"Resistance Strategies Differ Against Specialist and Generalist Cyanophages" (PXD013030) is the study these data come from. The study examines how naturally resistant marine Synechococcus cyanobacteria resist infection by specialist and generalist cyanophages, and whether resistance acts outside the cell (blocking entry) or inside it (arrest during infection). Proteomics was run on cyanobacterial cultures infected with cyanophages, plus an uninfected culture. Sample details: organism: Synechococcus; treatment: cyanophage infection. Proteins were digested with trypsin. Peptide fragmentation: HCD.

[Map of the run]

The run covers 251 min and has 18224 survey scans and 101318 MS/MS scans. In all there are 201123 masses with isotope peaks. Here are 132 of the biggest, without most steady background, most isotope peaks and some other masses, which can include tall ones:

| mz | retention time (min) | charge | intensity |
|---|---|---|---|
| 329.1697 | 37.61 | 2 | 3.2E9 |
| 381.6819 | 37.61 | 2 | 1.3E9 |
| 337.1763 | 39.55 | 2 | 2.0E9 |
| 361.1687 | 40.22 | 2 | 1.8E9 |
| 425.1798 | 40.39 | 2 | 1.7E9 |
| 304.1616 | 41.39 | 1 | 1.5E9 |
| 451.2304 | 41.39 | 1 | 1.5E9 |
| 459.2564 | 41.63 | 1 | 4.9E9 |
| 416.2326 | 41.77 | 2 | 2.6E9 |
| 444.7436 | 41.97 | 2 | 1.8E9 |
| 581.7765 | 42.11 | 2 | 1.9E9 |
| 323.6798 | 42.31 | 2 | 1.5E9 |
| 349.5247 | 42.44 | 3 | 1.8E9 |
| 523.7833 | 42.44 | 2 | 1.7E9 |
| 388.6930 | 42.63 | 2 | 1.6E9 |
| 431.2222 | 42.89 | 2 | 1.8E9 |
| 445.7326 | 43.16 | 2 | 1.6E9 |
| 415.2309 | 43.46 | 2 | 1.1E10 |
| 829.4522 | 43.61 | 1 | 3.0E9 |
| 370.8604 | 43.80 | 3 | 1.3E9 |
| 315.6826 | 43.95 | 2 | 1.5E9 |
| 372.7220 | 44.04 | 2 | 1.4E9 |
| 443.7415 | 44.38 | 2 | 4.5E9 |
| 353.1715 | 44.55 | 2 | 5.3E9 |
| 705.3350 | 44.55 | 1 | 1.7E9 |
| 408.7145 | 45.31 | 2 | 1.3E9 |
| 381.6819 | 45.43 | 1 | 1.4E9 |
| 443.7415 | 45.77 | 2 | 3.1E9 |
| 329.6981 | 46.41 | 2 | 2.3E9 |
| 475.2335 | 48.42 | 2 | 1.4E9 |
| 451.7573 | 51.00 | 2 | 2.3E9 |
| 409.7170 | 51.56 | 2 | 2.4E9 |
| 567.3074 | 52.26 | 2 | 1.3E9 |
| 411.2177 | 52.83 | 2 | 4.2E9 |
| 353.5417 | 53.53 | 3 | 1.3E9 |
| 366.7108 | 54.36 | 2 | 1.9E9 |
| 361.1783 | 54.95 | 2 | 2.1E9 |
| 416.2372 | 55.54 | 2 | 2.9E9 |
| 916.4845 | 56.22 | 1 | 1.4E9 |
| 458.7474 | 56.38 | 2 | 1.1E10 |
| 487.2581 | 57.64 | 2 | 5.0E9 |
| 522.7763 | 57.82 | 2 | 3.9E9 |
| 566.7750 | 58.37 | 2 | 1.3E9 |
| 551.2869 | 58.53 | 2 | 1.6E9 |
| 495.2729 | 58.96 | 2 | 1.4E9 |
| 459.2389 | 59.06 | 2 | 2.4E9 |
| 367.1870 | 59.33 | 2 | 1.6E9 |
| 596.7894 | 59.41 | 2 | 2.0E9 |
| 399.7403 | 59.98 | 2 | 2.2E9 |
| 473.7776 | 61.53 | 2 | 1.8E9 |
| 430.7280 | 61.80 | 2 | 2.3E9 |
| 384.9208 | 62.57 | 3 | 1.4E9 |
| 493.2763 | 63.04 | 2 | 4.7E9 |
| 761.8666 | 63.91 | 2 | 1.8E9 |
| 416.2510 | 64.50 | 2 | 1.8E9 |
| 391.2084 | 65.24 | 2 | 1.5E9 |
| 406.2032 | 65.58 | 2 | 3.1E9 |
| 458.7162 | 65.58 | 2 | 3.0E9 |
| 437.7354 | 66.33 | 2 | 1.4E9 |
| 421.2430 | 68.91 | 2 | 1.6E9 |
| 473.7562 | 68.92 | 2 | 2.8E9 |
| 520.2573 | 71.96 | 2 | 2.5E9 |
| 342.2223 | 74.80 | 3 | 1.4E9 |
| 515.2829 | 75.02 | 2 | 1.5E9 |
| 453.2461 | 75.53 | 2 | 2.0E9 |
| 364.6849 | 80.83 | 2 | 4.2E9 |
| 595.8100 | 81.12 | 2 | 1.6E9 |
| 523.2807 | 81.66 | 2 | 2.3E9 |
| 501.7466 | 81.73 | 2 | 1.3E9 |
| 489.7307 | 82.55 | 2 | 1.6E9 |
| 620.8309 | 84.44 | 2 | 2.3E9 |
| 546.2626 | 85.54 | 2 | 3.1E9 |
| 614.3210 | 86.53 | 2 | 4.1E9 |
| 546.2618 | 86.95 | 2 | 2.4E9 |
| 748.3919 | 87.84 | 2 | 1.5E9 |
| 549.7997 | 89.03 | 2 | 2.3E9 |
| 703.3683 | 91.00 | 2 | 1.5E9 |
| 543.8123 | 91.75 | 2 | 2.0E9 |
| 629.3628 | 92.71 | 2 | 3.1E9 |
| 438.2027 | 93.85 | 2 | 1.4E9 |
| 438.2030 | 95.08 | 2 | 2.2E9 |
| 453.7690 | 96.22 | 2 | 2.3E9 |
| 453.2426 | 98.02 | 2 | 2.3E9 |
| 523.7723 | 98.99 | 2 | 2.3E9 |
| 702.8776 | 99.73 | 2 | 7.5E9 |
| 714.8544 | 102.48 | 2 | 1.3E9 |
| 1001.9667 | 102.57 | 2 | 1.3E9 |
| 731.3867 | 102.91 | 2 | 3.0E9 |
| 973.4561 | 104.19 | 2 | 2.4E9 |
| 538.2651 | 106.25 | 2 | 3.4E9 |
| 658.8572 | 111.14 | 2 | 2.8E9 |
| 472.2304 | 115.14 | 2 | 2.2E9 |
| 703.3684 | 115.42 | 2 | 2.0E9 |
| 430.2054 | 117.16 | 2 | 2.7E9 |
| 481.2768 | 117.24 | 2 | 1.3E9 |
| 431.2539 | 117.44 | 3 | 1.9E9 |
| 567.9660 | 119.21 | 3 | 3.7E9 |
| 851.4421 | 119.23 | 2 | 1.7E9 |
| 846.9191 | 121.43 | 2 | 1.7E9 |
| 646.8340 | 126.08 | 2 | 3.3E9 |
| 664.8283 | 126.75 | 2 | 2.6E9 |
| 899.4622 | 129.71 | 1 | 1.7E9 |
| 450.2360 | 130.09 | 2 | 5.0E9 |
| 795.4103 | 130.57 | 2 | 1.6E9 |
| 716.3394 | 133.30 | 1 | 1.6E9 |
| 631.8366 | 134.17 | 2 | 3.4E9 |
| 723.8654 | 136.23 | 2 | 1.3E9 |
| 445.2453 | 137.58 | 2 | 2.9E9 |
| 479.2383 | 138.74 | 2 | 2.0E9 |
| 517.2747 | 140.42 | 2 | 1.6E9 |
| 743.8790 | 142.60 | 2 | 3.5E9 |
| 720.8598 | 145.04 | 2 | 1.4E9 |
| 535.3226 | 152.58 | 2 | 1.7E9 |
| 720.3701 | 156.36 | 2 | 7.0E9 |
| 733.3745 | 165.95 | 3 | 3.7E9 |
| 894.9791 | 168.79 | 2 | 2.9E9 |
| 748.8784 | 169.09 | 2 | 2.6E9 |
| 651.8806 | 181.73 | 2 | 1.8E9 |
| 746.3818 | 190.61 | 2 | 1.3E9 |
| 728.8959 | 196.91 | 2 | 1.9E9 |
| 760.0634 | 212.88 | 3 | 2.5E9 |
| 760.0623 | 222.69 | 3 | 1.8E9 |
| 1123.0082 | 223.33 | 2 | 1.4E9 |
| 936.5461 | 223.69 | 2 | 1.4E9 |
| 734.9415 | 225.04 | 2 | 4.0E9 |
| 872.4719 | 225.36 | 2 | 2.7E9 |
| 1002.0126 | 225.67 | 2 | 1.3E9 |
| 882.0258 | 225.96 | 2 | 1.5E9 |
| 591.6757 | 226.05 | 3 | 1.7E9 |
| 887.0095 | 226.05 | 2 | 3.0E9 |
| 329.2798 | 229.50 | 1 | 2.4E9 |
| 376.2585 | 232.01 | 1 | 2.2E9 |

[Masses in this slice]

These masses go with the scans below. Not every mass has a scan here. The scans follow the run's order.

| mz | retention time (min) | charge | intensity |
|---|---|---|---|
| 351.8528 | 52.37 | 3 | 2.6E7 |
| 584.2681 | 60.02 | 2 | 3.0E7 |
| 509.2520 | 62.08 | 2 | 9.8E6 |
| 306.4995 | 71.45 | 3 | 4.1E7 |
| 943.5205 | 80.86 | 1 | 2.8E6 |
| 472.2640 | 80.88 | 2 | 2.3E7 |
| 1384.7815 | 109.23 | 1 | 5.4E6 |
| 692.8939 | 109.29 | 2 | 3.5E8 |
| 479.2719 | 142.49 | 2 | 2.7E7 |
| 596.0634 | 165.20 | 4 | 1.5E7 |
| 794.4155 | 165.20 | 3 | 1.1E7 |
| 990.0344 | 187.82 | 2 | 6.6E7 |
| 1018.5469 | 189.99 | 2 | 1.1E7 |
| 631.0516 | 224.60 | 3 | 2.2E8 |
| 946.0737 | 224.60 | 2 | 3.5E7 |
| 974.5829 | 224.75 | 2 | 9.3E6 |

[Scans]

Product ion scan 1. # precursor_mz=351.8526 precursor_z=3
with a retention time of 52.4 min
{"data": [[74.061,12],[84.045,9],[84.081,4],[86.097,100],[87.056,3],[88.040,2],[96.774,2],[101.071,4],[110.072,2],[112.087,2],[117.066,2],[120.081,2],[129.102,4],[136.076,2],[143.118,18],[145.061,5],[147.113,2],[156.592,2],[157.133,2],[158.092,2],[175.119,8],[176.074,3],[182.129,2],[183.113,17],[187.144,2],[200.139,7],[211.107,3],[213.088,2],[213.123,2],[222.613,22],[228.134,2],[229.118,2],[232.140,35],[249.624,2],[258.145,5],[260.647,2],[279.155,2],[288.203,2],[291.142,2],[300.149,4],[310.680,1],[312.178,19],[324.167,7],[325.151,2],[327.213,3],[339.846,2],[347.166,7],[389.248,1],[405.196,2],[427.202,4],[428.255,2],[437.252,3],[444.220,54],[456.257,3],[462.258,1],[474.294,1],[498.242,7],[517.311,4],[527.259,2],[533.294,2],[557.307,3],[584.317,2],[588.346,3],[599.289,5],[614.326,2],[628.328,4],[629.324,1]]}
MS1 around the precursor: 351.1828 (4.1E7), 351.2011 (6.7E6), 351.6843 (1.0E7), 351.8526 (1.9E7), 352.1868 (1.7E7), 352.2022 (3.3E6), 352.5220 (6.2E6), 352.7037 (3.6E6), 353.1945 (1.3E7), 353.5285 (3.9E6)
Identified fragments:
175.119  y1
312.178  y2
156.592  y2^2+
427.202  y3
498.242  y4
249.624  y4^2+
599.289  y5
300.149  y5^2+
228.134  b2
158.092  y1-NH3
291.142  y5-H2O^2+
405.196  y7-NH3^2+
211.107  b2-NH3
324.167  b3-H2O
325.151  b3-NH3
437.252  b4-H2O
101.071  a1
200.139  a2
74.061  Imm-T
84.045  Imm-Q-NH3
86.097  Imm-L/I
87.056  Imm-N
88.040  Imm-D
110.072  Imm-H
112.087  Imm-R-NH3
Top candidate: QVNLTADHR
Est. probability: 0.99
Also possible: none

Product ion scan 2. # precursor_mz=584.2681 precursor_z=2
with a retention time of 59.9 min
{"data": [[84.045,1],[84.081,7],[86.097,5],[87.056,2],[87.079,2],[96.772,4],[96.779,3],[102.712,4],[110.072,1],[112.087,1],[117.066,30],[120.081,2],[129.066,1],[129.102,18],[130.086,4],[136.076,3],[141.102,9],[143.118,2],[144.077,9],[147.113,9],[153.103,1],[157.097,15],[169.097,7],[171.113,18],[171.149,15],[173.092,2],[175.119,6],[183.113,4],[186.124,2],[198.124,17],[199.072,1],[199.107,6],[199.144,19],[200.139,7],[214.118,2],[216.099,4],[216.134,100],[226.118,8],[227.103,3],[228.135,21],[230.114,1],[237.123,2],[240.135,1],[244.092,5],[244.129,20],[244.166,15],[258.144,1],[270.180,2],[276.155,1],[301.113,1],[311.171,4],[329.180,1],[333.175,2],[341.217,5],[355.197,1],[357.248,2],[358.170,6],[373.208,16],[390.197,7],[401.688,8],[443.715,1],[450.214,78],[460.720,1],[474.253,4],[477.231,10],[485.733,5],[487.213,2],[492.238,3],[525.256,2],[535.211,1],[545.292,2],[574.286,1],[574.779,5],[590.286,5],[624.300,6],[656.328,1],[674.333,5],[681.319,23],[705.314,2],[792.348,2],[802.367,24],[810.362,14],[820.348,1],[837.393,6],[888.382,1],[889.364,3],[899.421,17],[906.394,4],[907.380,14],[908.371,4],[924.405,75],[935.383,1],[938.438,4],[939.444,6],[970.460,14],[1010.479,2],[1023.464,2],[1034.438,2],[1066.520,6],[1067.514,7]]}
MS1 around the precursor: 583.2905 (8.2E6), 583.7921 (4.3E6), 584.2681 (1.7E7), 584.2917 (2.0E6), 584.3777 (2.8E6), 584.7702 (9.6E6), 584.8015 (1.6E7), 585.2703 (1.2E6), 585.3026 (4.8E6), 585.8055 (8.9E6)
Identified fragments:
147.113  y1
276.155  y2
333.175  y3
390.197  y4
477.231  y5
624.300  y6
681.319  y7
810.362  y8
924.405  y9
1023.464  y10
244.129  b2
358.170  b3
487.213  b4
129.102  y1-H2O
130.086  y1-NH3
258.144  y2-H2O
230.114  y5-H2O^2+
792.348  y8-H2O
906.394  y9-H2O
907.380  y9-NH3
226.118  b2-H2O
117.066  a1
216.134  a2
186.124  internal VN-CO
214.118  internal VN
216.099  internal NE-CO
244.092  internal NE
301.113  internal NEG
84.045  Imm-E-H2O
84.081  Imm-K-NH3
87.056  Imm-N
120.081  Imm-F
Top candidate: (cam)-SVNEGFSGGEK
Est. probability: 0.70
Also possible: anything else (confidence 0.30)

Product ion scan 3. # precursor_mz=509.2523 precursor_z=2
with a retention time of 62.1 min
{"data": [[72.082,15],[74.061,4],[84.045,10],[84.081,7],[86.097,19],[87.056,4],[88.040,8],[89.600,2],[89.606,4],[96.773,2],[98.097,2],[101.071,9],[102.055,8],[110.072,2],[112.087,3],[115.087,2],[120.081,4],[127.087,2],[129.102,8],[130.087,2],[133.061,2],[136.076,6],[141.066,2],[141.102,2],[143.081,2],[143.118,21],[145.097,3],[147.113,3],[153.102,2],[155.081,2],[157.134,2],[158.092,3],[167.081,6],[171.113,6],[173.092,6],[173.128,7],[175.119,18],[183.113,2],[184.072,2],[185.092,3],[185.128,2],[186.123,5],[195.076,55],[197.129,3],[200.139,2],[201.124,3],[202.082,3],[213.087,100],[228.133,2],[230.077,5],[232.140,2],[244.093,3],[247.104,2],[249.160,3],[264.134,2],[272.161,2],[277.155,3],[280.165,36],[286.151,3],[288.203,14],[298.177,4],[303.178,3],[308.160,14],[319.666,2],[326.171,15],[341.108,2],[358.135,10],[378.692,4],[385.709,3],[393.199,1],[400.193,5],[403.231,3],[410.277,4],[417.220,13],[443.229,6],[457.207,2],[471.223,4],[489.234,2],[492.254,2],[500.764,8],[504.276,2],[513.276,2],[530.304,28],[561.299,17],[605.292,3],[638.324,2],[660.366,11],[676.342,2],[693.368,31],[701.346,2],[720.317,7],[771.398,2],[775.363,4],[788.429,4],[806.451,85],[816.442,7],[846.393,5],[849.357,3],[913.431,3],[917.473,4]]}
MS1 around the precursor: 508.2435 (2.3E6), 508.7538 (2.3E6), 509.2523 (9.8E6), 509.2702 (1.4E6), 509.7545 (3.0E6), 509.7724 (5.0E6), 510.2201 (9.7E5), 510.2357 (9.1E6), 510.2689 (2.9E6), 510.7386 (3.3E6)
Identified fragments:
175.119  y1
288.203  y2
403.231  y3
504.276  y4
561.299  y5
660.366  y6
788.429  y7
230.077  b2
358.135  b3
457.207  b4
158.092  y1-NH3
771.398  y7-NH3
385.709  y7-H2O^2+
443.229  y8-H2O^2+
341.108  b3-NH3
87.056  a1
202.082  a2
72.082  Imm-V
74.061  Imm-T
84.045  Imm-Q-NH3
86.097  Imm-L/I
88.040  Imm-D
101.071  Imm-Q
112.087  Imm-R-NH3
Top candidate: NDQVGTDLR
Est. probability: 0.99
Also possible: none

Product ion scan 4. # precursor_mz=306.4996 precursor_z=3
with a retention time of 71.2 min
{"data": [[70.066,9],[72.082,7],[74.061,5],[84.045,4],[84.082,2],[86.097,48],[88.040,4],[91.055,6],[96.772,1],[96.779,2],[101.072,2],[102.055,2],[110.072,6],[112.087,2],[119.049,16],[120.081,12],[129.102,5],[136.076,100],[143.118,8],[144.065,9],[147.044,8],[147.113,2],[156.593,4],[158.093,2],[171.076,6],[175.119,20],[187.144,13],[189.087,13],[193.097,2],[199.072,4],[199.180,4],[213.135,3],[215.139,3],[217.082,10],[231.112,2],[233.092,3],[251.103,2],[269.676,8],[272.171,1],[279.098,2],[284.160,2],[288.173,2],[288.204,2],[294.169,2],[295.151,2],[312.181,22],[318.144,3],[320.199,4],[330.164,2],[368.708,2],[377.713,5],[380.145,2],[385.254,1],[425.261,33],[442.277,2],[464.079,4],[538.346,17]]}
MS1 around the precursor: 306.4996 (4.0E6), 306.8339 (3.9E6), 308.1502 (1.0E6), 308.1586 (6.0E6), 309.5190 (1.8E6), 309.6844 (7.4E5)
Identified fragments: nothing assigned
Top candidate: unidentified

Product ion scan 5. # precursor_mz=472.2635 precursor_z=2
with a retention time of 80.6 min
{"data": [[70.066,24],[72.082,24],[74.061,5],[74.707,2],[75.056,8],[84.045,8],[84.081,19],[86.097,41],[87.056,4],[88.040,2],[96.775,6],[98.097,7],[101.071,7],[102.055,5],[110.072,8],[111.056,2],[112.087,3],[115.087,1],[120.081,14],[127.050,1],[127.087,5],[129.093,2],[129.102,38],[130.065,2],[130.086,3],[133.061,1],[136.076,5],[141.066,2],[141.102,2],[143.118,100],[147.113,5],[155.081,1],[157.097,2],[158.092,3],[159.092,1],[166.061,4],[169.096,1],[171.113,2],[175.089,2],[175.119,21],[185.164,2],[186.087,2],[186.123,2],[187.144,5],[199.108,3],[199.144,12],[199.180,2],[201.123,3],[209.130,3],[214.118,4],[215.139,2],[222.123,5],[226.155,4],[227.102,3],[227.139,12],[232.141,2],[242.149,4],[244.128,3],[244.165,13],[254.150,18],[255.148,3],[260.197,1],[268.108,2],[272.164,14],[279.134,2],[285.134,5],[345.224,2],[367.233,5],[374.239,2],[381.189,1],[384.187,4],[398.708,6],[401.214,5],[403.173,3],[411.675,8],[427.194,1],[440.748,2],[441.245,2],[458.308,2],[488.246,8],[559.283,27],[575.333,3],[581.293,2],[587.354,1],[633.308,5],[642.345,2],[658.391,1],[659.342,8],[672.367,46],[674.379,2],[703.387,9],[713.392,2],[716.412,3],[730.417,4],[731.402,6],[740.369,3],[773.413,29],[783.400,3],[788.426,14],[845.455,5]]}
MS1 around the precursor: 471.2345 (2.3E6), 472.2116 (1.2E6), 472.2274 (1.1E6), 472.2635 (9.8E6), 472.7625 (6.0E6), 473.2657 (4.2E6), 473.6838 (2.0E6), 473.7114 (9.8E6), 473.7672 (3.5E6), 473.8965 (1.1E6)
Identified fragments:
175.119  y1
401.214  y3
488.246  y4
559.283  y5
672.367  y6
773.413  y7
171.113  b1
158.092  y1-NH3
384.187  y3-NH3
254.150  b2-H2O
367.233  b3-H2O
143.118  a1
244.165  a2
187.144  internal TL-CO
199.108  internal PE-CO
215.139  internal TL
227.102  internal PE
70.066  Imm-P
74.061  Imm-T
84.045  Imm-E-H2O
86.097  Imm-L/I
102.055  Imm-E
112.087  Imm-R-NH3
Top candidate: (cam)-ITLASPER
Est. probability: 0.85
Also possible: anything else (confidence 0.15)

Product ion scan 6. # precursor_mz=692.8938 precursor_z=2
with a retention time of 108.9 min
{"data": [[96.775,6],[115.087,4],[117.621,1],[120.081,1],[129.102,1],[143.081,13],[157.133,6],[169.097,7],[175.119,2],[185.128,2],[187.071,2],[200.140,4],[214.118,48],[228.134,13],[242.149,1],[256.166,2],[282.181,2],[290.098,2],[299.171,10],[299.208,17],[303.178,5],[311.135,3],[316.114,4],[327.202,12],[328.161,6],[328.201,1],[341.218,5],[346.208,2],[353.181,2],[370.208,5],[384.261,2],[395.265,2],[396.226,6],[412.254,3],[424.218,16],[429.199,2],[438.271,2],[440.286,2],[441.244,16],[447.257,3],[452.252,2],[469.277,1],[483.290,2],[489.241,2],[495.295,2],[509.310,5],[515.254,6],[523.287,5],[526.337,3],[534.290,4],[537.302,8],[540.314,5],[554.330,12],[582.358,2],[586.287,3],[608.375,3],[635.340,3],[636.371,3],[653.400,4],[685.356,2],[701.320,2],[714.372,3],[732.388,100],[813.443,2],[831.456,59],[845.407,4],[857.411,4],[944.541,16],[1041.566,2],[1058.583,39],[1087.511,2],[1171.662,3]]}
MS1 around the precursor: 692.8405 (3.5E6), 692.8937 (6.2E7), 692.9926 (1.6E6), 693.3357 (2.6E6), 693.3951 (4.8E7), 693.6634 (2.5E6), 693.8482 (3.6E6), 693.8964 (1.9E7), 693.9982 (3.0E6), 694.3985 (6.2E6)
Identified fragments:
346.208  y4
447.257  y5
534.290  y6
635.340  y7
732.388  y8
831.456  y9
944.541  y10
1058.583  y11
1171.662  y12
143.081  b2
214.118  b3
327.202  b4
441.244  b5
554.330  b6
653.400  b7
129.102  y1-H2O
200.140  y2-H2O
714.372  y8-H2O
813.443  y9-H2O
1041.566  y11-NH3
424.218  b5-NH3
537.302  b6-NH3
636.371  b7-NH3
115.087  a2
299.208  a4
526.337  a6
157.133  internal AI-CO
185.128  internal AI
228.134  internal IN
256.166  internal AAI
299.171  internal AIN
341.218  internal INI
370.208  internal AAIN
412.254  internal AINI
440.286  internal INIV
Top candidate: AAAINIVPTSTGAAK
Est. probability: 0.99
Also possible: none

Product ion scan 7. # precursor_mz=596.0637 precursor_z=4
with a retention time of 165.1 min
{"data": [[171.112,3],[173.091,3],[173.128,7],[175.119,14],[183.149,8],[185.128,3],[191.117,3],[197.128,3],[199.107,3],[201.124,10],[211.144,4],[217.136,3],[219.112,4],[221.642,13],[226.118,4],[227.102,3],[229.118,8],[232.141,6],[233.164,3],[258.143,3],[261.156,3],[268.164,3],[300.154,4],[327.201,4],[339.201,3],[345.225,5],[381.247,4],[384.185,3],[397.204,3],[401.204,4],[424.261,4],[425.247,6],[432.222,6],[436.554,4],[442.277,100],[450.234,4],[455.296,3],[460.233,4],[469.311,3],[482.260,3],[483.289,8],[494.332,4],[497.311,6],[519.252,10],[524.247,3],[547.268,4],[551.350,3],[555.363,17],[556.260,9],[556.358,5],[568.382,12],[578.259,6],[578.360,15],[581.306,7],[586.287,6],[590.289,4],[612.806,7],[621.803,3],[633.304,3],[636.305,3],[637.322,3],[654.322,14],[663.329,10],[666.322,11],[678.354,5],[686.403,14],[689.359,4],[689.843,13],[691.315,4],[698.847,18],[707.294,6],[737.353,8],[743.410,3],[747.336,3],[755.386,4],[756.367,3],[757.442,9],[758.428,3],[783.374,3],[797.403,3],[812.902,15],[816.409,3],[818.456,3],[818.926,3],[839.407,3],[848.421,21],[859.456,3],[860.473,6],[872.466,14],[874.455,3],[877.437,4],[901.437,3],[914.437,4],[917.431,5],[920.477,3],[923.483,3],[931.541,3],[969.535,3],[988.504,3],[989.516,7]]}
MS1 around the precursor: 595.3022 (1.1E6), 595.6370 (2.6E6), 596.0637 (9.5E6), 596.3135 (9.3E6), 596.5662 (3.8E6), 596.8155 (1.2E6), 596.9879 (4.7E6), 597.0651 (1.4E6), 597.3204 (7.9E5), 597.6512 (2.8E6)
Identified fragments:
175.119  y1
232.141  y2
345.225  y3
442.277  y4
221.642  y4^2+
555.363  y5
686.403  y6
757.442  y7
872.466  y8
581.306  b5
678.354  b6
556.260  b10^2+
612.806  b11^2+
663.329  b12^2+
698.847  b13^2+
755.386  b14^2+
812.902  b15^2+
848.421  b16^2+
425.247  y4-NH3
199.107  b2-NH3
654.322  b12-H2O^2+
689.843  b13-H2O^2+
171.112  internal GI
173.091  internal TA
183.149  internal IP-CO
185.128  internal AI
201.124  internal ID-CO
211.144  internal IP
227.102  internal EP
229.118  internal ID
268.164  internal PIG
300.154  internal AID
381.247  internal IPIG
401.204  internal TAID
Top candidate: KSVHEPM(ox)QTGITAIDAMIPIGR
Est. probability: 0.99
Also possible: none

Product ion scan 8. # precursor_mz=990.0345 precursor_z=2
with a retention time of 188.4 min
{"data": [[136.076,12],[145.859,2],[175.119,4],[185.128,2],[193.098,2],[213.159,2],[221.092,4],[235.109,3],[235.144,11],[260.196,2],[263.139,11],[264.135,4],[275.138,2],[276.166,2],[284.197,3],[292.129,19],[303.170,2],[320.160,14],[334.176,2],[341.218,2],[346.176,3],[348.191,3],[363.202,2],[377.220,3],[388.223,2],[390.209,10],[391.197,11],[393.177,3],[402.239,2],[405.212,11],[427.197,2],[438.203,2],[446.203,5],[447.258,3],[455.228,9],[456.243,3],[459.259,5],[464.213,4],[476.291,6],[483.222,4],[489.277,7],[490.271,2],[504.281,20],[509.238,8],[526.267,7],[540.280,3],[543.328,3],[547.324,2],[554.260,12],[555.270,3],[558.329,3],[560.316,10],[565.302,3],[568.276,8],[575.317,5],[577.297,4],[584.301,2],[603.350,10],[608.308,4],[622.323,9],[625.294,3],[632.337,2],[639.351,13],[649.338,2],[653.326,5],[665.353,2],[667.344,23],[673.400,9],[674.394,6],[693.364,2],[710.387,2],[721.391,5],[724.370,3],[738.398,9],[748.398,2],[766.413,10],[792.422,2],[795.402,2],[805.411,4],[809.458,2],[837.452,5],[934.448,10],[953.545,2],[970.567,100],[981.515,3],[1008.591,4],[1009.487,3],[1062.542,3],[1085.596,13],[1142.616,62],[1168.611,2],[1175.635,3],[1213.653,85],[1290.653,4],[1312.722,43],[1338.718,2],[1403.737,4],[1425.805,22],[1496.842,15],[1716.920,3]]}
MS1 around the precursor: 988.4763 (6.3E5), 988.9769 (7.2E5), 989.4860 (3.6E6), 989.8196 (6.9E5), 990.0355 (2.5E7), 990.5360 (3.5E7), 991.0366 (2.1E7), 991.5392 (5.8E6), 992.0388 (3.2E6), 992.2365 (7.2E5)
Identified fragments:
175.119  y1
276.166  y2
390.209  y3
489.277  y4
560.316  y5
673.400  y6
970.567  y9
1085.596  y10
1142.616  y11
1213.653  y12
1312.722  y13
1425.805  y14
1496.842  y15
1716.920  y17
263.139  b2
320.160  b3
483.222  b4
554.260  b5
667.344  b6
766.413  b7
837.452  b8
953.545  y9-NH3
649.338  b6-H2O
748.398  b7-H2O
235.144  a2
455.228  a4
526.267  a5
639.351  a6
809.458  a8
981.515  parent-NH3^2+
185.128  internal AL
193.098  internal GY-CO
213.159  internal LV
221.092  internal GY
235.109  internal YA
284.197  internal ALV
292.129  internal GYA
341.218  internal LVAG
348.191  internal YAL
391.197  internal VGYA
405.212  internal GYAL
447.258  internal YALV
136.076  Imm-Y
Top candidate: YVGYALVAGDPSILAVNTR
Est. probability: 0.99
Also possible: none

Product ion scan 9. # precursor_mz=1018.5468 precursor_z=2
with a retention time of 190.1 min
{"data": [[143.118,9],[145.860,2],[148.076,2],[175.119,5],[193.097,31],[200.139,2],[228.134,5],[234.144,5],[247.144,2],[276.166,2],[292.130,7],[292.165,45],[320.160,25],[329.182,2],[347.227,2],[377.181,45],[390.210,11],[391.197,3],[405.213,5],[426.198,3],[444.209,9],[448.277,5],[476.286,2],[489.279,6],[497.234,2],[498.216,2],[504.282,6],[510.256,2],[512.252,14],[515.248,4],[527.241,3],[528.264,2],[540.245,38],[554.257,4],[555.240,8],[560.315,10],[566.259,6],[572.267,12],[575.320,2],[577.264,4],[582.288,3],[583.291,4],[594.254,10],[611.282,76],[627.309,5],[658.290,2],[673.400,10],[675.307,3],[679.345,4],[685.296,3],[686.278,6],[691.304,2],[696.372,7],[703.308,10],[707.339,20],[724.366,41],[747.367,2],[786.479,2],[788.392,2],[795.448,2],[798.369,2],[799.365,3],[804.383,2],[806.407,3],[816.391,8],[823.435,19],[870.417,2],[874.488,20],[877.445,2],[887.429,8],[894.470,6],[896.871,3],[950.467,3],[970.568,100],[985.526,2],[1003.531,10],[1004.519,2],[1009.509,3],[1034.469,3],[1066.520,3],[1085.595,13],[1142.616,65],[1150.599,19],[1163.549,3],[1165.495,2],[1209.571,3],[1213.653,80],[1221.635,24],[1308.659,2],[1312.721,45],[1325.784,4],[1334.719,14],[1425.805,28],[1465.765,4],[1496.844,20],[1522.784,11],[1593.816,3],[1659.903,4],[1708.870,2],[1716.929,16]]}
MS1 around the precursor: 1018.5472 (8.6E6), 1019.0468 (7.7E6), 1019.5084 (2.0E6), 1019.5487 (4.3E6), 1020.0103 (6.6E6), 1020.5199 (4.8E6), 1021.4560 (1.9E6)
Relative to scan 8, the neutral mass is about 57.02 Da heavier. The peaks in common include scan 8's y9, y10, y11, y12, y13, y14, y15 and y17. Shifted by that mass: that scan's b2 to 320.160, b3 to 377.181, b4 to 540.245, b5 to 611.282, b6 to 724.366.
Identified fragments:
175.119  y1
276.166  y2
390.210  y3
489.279  y4
560.315  y5
673.400  y6
786.479  y7
970.568  y9
1085.595  y10
1142.616  y11
1213.653  y12
1312.721  y13
1425.805  y14
1496.844  y15
1659.903  y16
1716.929  y17
320.160  b2
377.181  b3
540.245  b4
611.282  b5
724.366  b6
823.435  b7
894.470  b8
1066.520  b10
193.097  a1
292.165  a2
512.252  a4
583.291  a5
696.372  a6
228.134  internal VAG
292.130  internal GYA
391.197  internal VGYA
405.213  internal GYAL
Top candidate: (cam)-YVGYALVAGDPSILAVNTR
Est. probability: 0.70
Also possible: anything else (confidence 0.30)

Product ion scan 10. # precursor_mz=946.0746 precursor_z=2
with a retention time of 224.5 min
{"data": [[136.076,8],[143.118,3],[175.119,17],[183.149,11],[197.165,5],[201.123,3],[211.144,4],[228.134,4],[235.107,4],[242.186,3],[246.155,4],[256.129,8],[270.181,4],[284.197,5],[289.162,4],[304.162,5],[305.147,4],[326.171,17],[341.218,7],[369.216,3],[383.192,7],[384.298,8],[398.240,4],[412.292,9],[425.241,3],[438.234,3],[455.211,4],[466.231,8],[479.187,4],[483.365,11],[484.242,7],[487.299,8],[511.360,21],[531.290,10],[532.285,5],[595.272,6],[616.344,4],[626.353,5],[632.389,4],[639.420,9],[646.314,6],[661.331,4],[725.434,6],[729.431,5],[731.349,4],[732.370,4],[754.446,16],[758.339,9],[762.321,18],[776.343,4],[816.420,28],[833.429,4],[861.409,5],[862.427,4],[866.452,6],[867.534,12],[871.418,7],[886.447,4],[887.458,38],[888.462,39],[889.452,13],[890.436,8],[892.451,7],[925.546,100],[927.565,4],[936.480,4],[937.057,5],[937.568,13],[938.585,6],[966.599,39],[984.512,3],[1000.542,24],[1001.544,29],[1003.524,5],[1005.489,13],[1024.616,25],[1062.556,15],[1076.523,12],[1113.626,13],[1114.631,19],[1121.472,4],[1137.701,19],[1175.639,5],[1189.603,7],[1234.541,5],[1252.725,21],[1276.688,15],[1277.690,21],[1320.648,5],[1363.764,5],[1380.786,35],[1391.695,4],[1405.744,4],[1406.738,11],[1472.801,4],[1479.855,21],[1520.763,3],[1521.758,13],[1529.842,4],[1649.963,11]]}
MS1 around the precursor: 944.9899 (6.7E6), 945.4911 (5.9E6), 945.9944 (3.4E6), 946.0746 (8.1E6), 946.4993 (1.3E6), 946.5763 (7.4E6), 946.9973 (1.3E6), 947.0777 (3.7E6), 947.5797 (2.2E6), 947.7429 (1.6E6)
Identified fragments:
175.119  y1
246.155  y2
487.299  y4
616.344  y5
729.431  y6
925.546  y8
1024.616  y9
1137.701  y10
1252.725  y11
1380.786  y12
1479.855  y13
1649.963  y15
242.186  b2
412.292  b4
511.360  b5
639.420  b6
754.446  b7
867.534  b8
966.599  b9
1363.764  y12-NH3
384.298  a4
483.365  a5
937.568  parent-NH3^2+
270.181  internal GLV
284.197  internal IGL
341.218  internal LVQ
398.240  internal GLVQ
425.241  internal DLVP
Top candidate: KIGLVQDLVPVLEQIAR
Est. probability: 0.99
Also possible: none

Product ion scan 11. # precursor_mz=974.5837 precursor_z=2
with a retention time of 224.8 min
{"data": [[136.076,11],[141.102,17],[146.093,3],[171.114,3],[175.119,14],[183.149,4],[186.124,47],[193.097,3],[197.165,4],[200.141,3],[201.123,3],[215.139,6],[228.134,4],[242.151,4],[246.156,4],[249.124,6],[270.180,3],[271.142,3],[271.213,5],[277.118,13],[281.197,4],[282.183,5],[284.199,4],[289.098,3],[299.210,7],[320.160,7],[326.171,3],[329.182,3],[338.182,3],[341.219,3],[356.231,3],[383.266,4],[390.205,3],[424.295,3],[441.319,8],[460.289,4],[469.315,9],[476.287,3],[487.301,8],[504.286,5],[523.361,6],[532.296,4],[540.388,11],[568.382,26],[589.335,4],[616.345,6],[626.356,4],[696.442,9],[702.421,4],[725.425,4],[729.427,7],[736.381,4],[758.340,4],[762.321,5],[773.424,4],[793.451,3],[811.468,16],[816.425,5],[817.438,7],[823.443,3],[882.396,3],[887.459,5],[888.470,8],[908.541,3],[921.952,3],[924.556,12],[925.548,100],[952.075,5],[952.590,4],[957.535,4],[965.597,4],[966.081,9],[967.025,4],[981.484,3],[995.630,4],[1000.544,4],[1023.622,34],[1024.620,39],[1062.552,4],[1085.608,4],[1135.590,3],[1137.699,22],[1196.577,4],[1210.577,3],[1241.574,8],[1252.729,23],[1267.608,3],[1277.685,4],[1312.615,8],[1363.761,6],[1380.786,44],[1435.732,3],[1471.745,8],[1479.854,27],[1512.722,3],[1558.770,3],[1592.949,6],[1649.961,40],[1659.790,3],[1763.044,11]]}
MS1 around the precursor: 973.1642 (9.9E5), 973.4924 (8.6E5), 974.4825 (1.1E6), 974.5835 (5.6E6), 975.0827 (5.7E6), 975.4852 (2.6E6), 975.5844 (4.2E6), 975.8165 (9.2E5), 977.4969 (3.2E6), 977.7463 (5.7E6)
Compared with scan 10, this peptide measures about 57.02 Da heavier. Recurring here: that scan's y6, y8, y9, y10, y11, y12, y13 and y15. Shifted by that mass: scan 10's b2 to 299.210, b4 to 469.315, b5 to 568.382, b6 to 696.442, b7 to 811.468.
Identified fragments:
175.119  y1
246.156  y2
487.301  y4
616.345  y5
729.427  y6
925.548  y8
1024.620  y9
1137.699  y10
1252.729  y11
1380.786  y12
1479.854  y13
1592.949  y14
1649.961  y15
1763.044  y16
186.124  b1
299.210  b2
356.231  b3
469.315  b4
568.382  b5
696.442  b6
811.468  b7
924.556  b8
1023.622  b9
1363.761  y12-NH3
281.197  b2-H2O
282.183  b2-NH3
793.451  b7-H2O
271.213  a2
441.319  a4
540.388  a5
995.630  a9
966.081  parent-NH3^2+
171.114  internal IG
200.141  internal VQ-CO
228.134  internal VQ
242.151  internal QI
270.180  internal GLV
284.199  internal IGL
341.219  internal LVQ
383.266  internal IGLV
Top candidate: (cam)-KIGLVQDLVPVLEQIAR
Est. probability: 0.70
Also possible: K(cam)IGLVQDLVPVLEQIAR (confidence 0.20)
Localization is not certain.

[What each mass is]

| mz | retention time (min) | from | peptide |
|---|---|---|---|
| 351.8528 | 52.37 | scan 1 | QVNLTADHR |
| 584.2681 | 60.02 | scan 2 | (cam)-SVNEGFSGGEK (uncertain) |
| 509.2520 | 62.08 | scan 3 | NDQVGTDLR |
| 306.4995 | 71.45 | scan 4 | no label |
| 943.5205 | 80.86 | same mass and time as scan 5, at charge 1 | (cam)-ITLASPER |
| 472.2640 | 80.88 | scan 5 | (cam)-ITLASPER |
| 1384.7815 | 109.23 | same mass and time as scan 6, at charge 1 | AAAINIVPTSTGAAK |
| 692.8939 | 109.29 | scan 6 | AAAINIVPTSTGAAK |
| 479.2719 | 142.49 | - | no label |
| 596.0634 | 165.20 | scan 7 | KSVHEPM(ox)QTGITAIDAMIPIGR |
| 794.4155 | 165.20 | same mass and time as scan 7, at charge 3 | KSVHEPM(ox)QTGITAIDAMIPIGR |
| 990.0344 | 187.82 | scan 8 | YVGYALVAGDPSILAVNTR |
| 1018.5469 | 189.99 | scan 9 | (cam)-YVGYALVAGDPSILAVNTR (uncertain) |
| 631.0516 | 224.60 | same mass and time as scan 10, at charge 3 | KIGLVQDLVPVLEQIAR |
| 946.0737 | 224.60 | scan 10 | KIGLVQDLVPVLEQIAR |
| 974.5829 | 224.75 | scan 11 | (cam)-KIGLVQDLVPVLEQIAR (site uncertain) |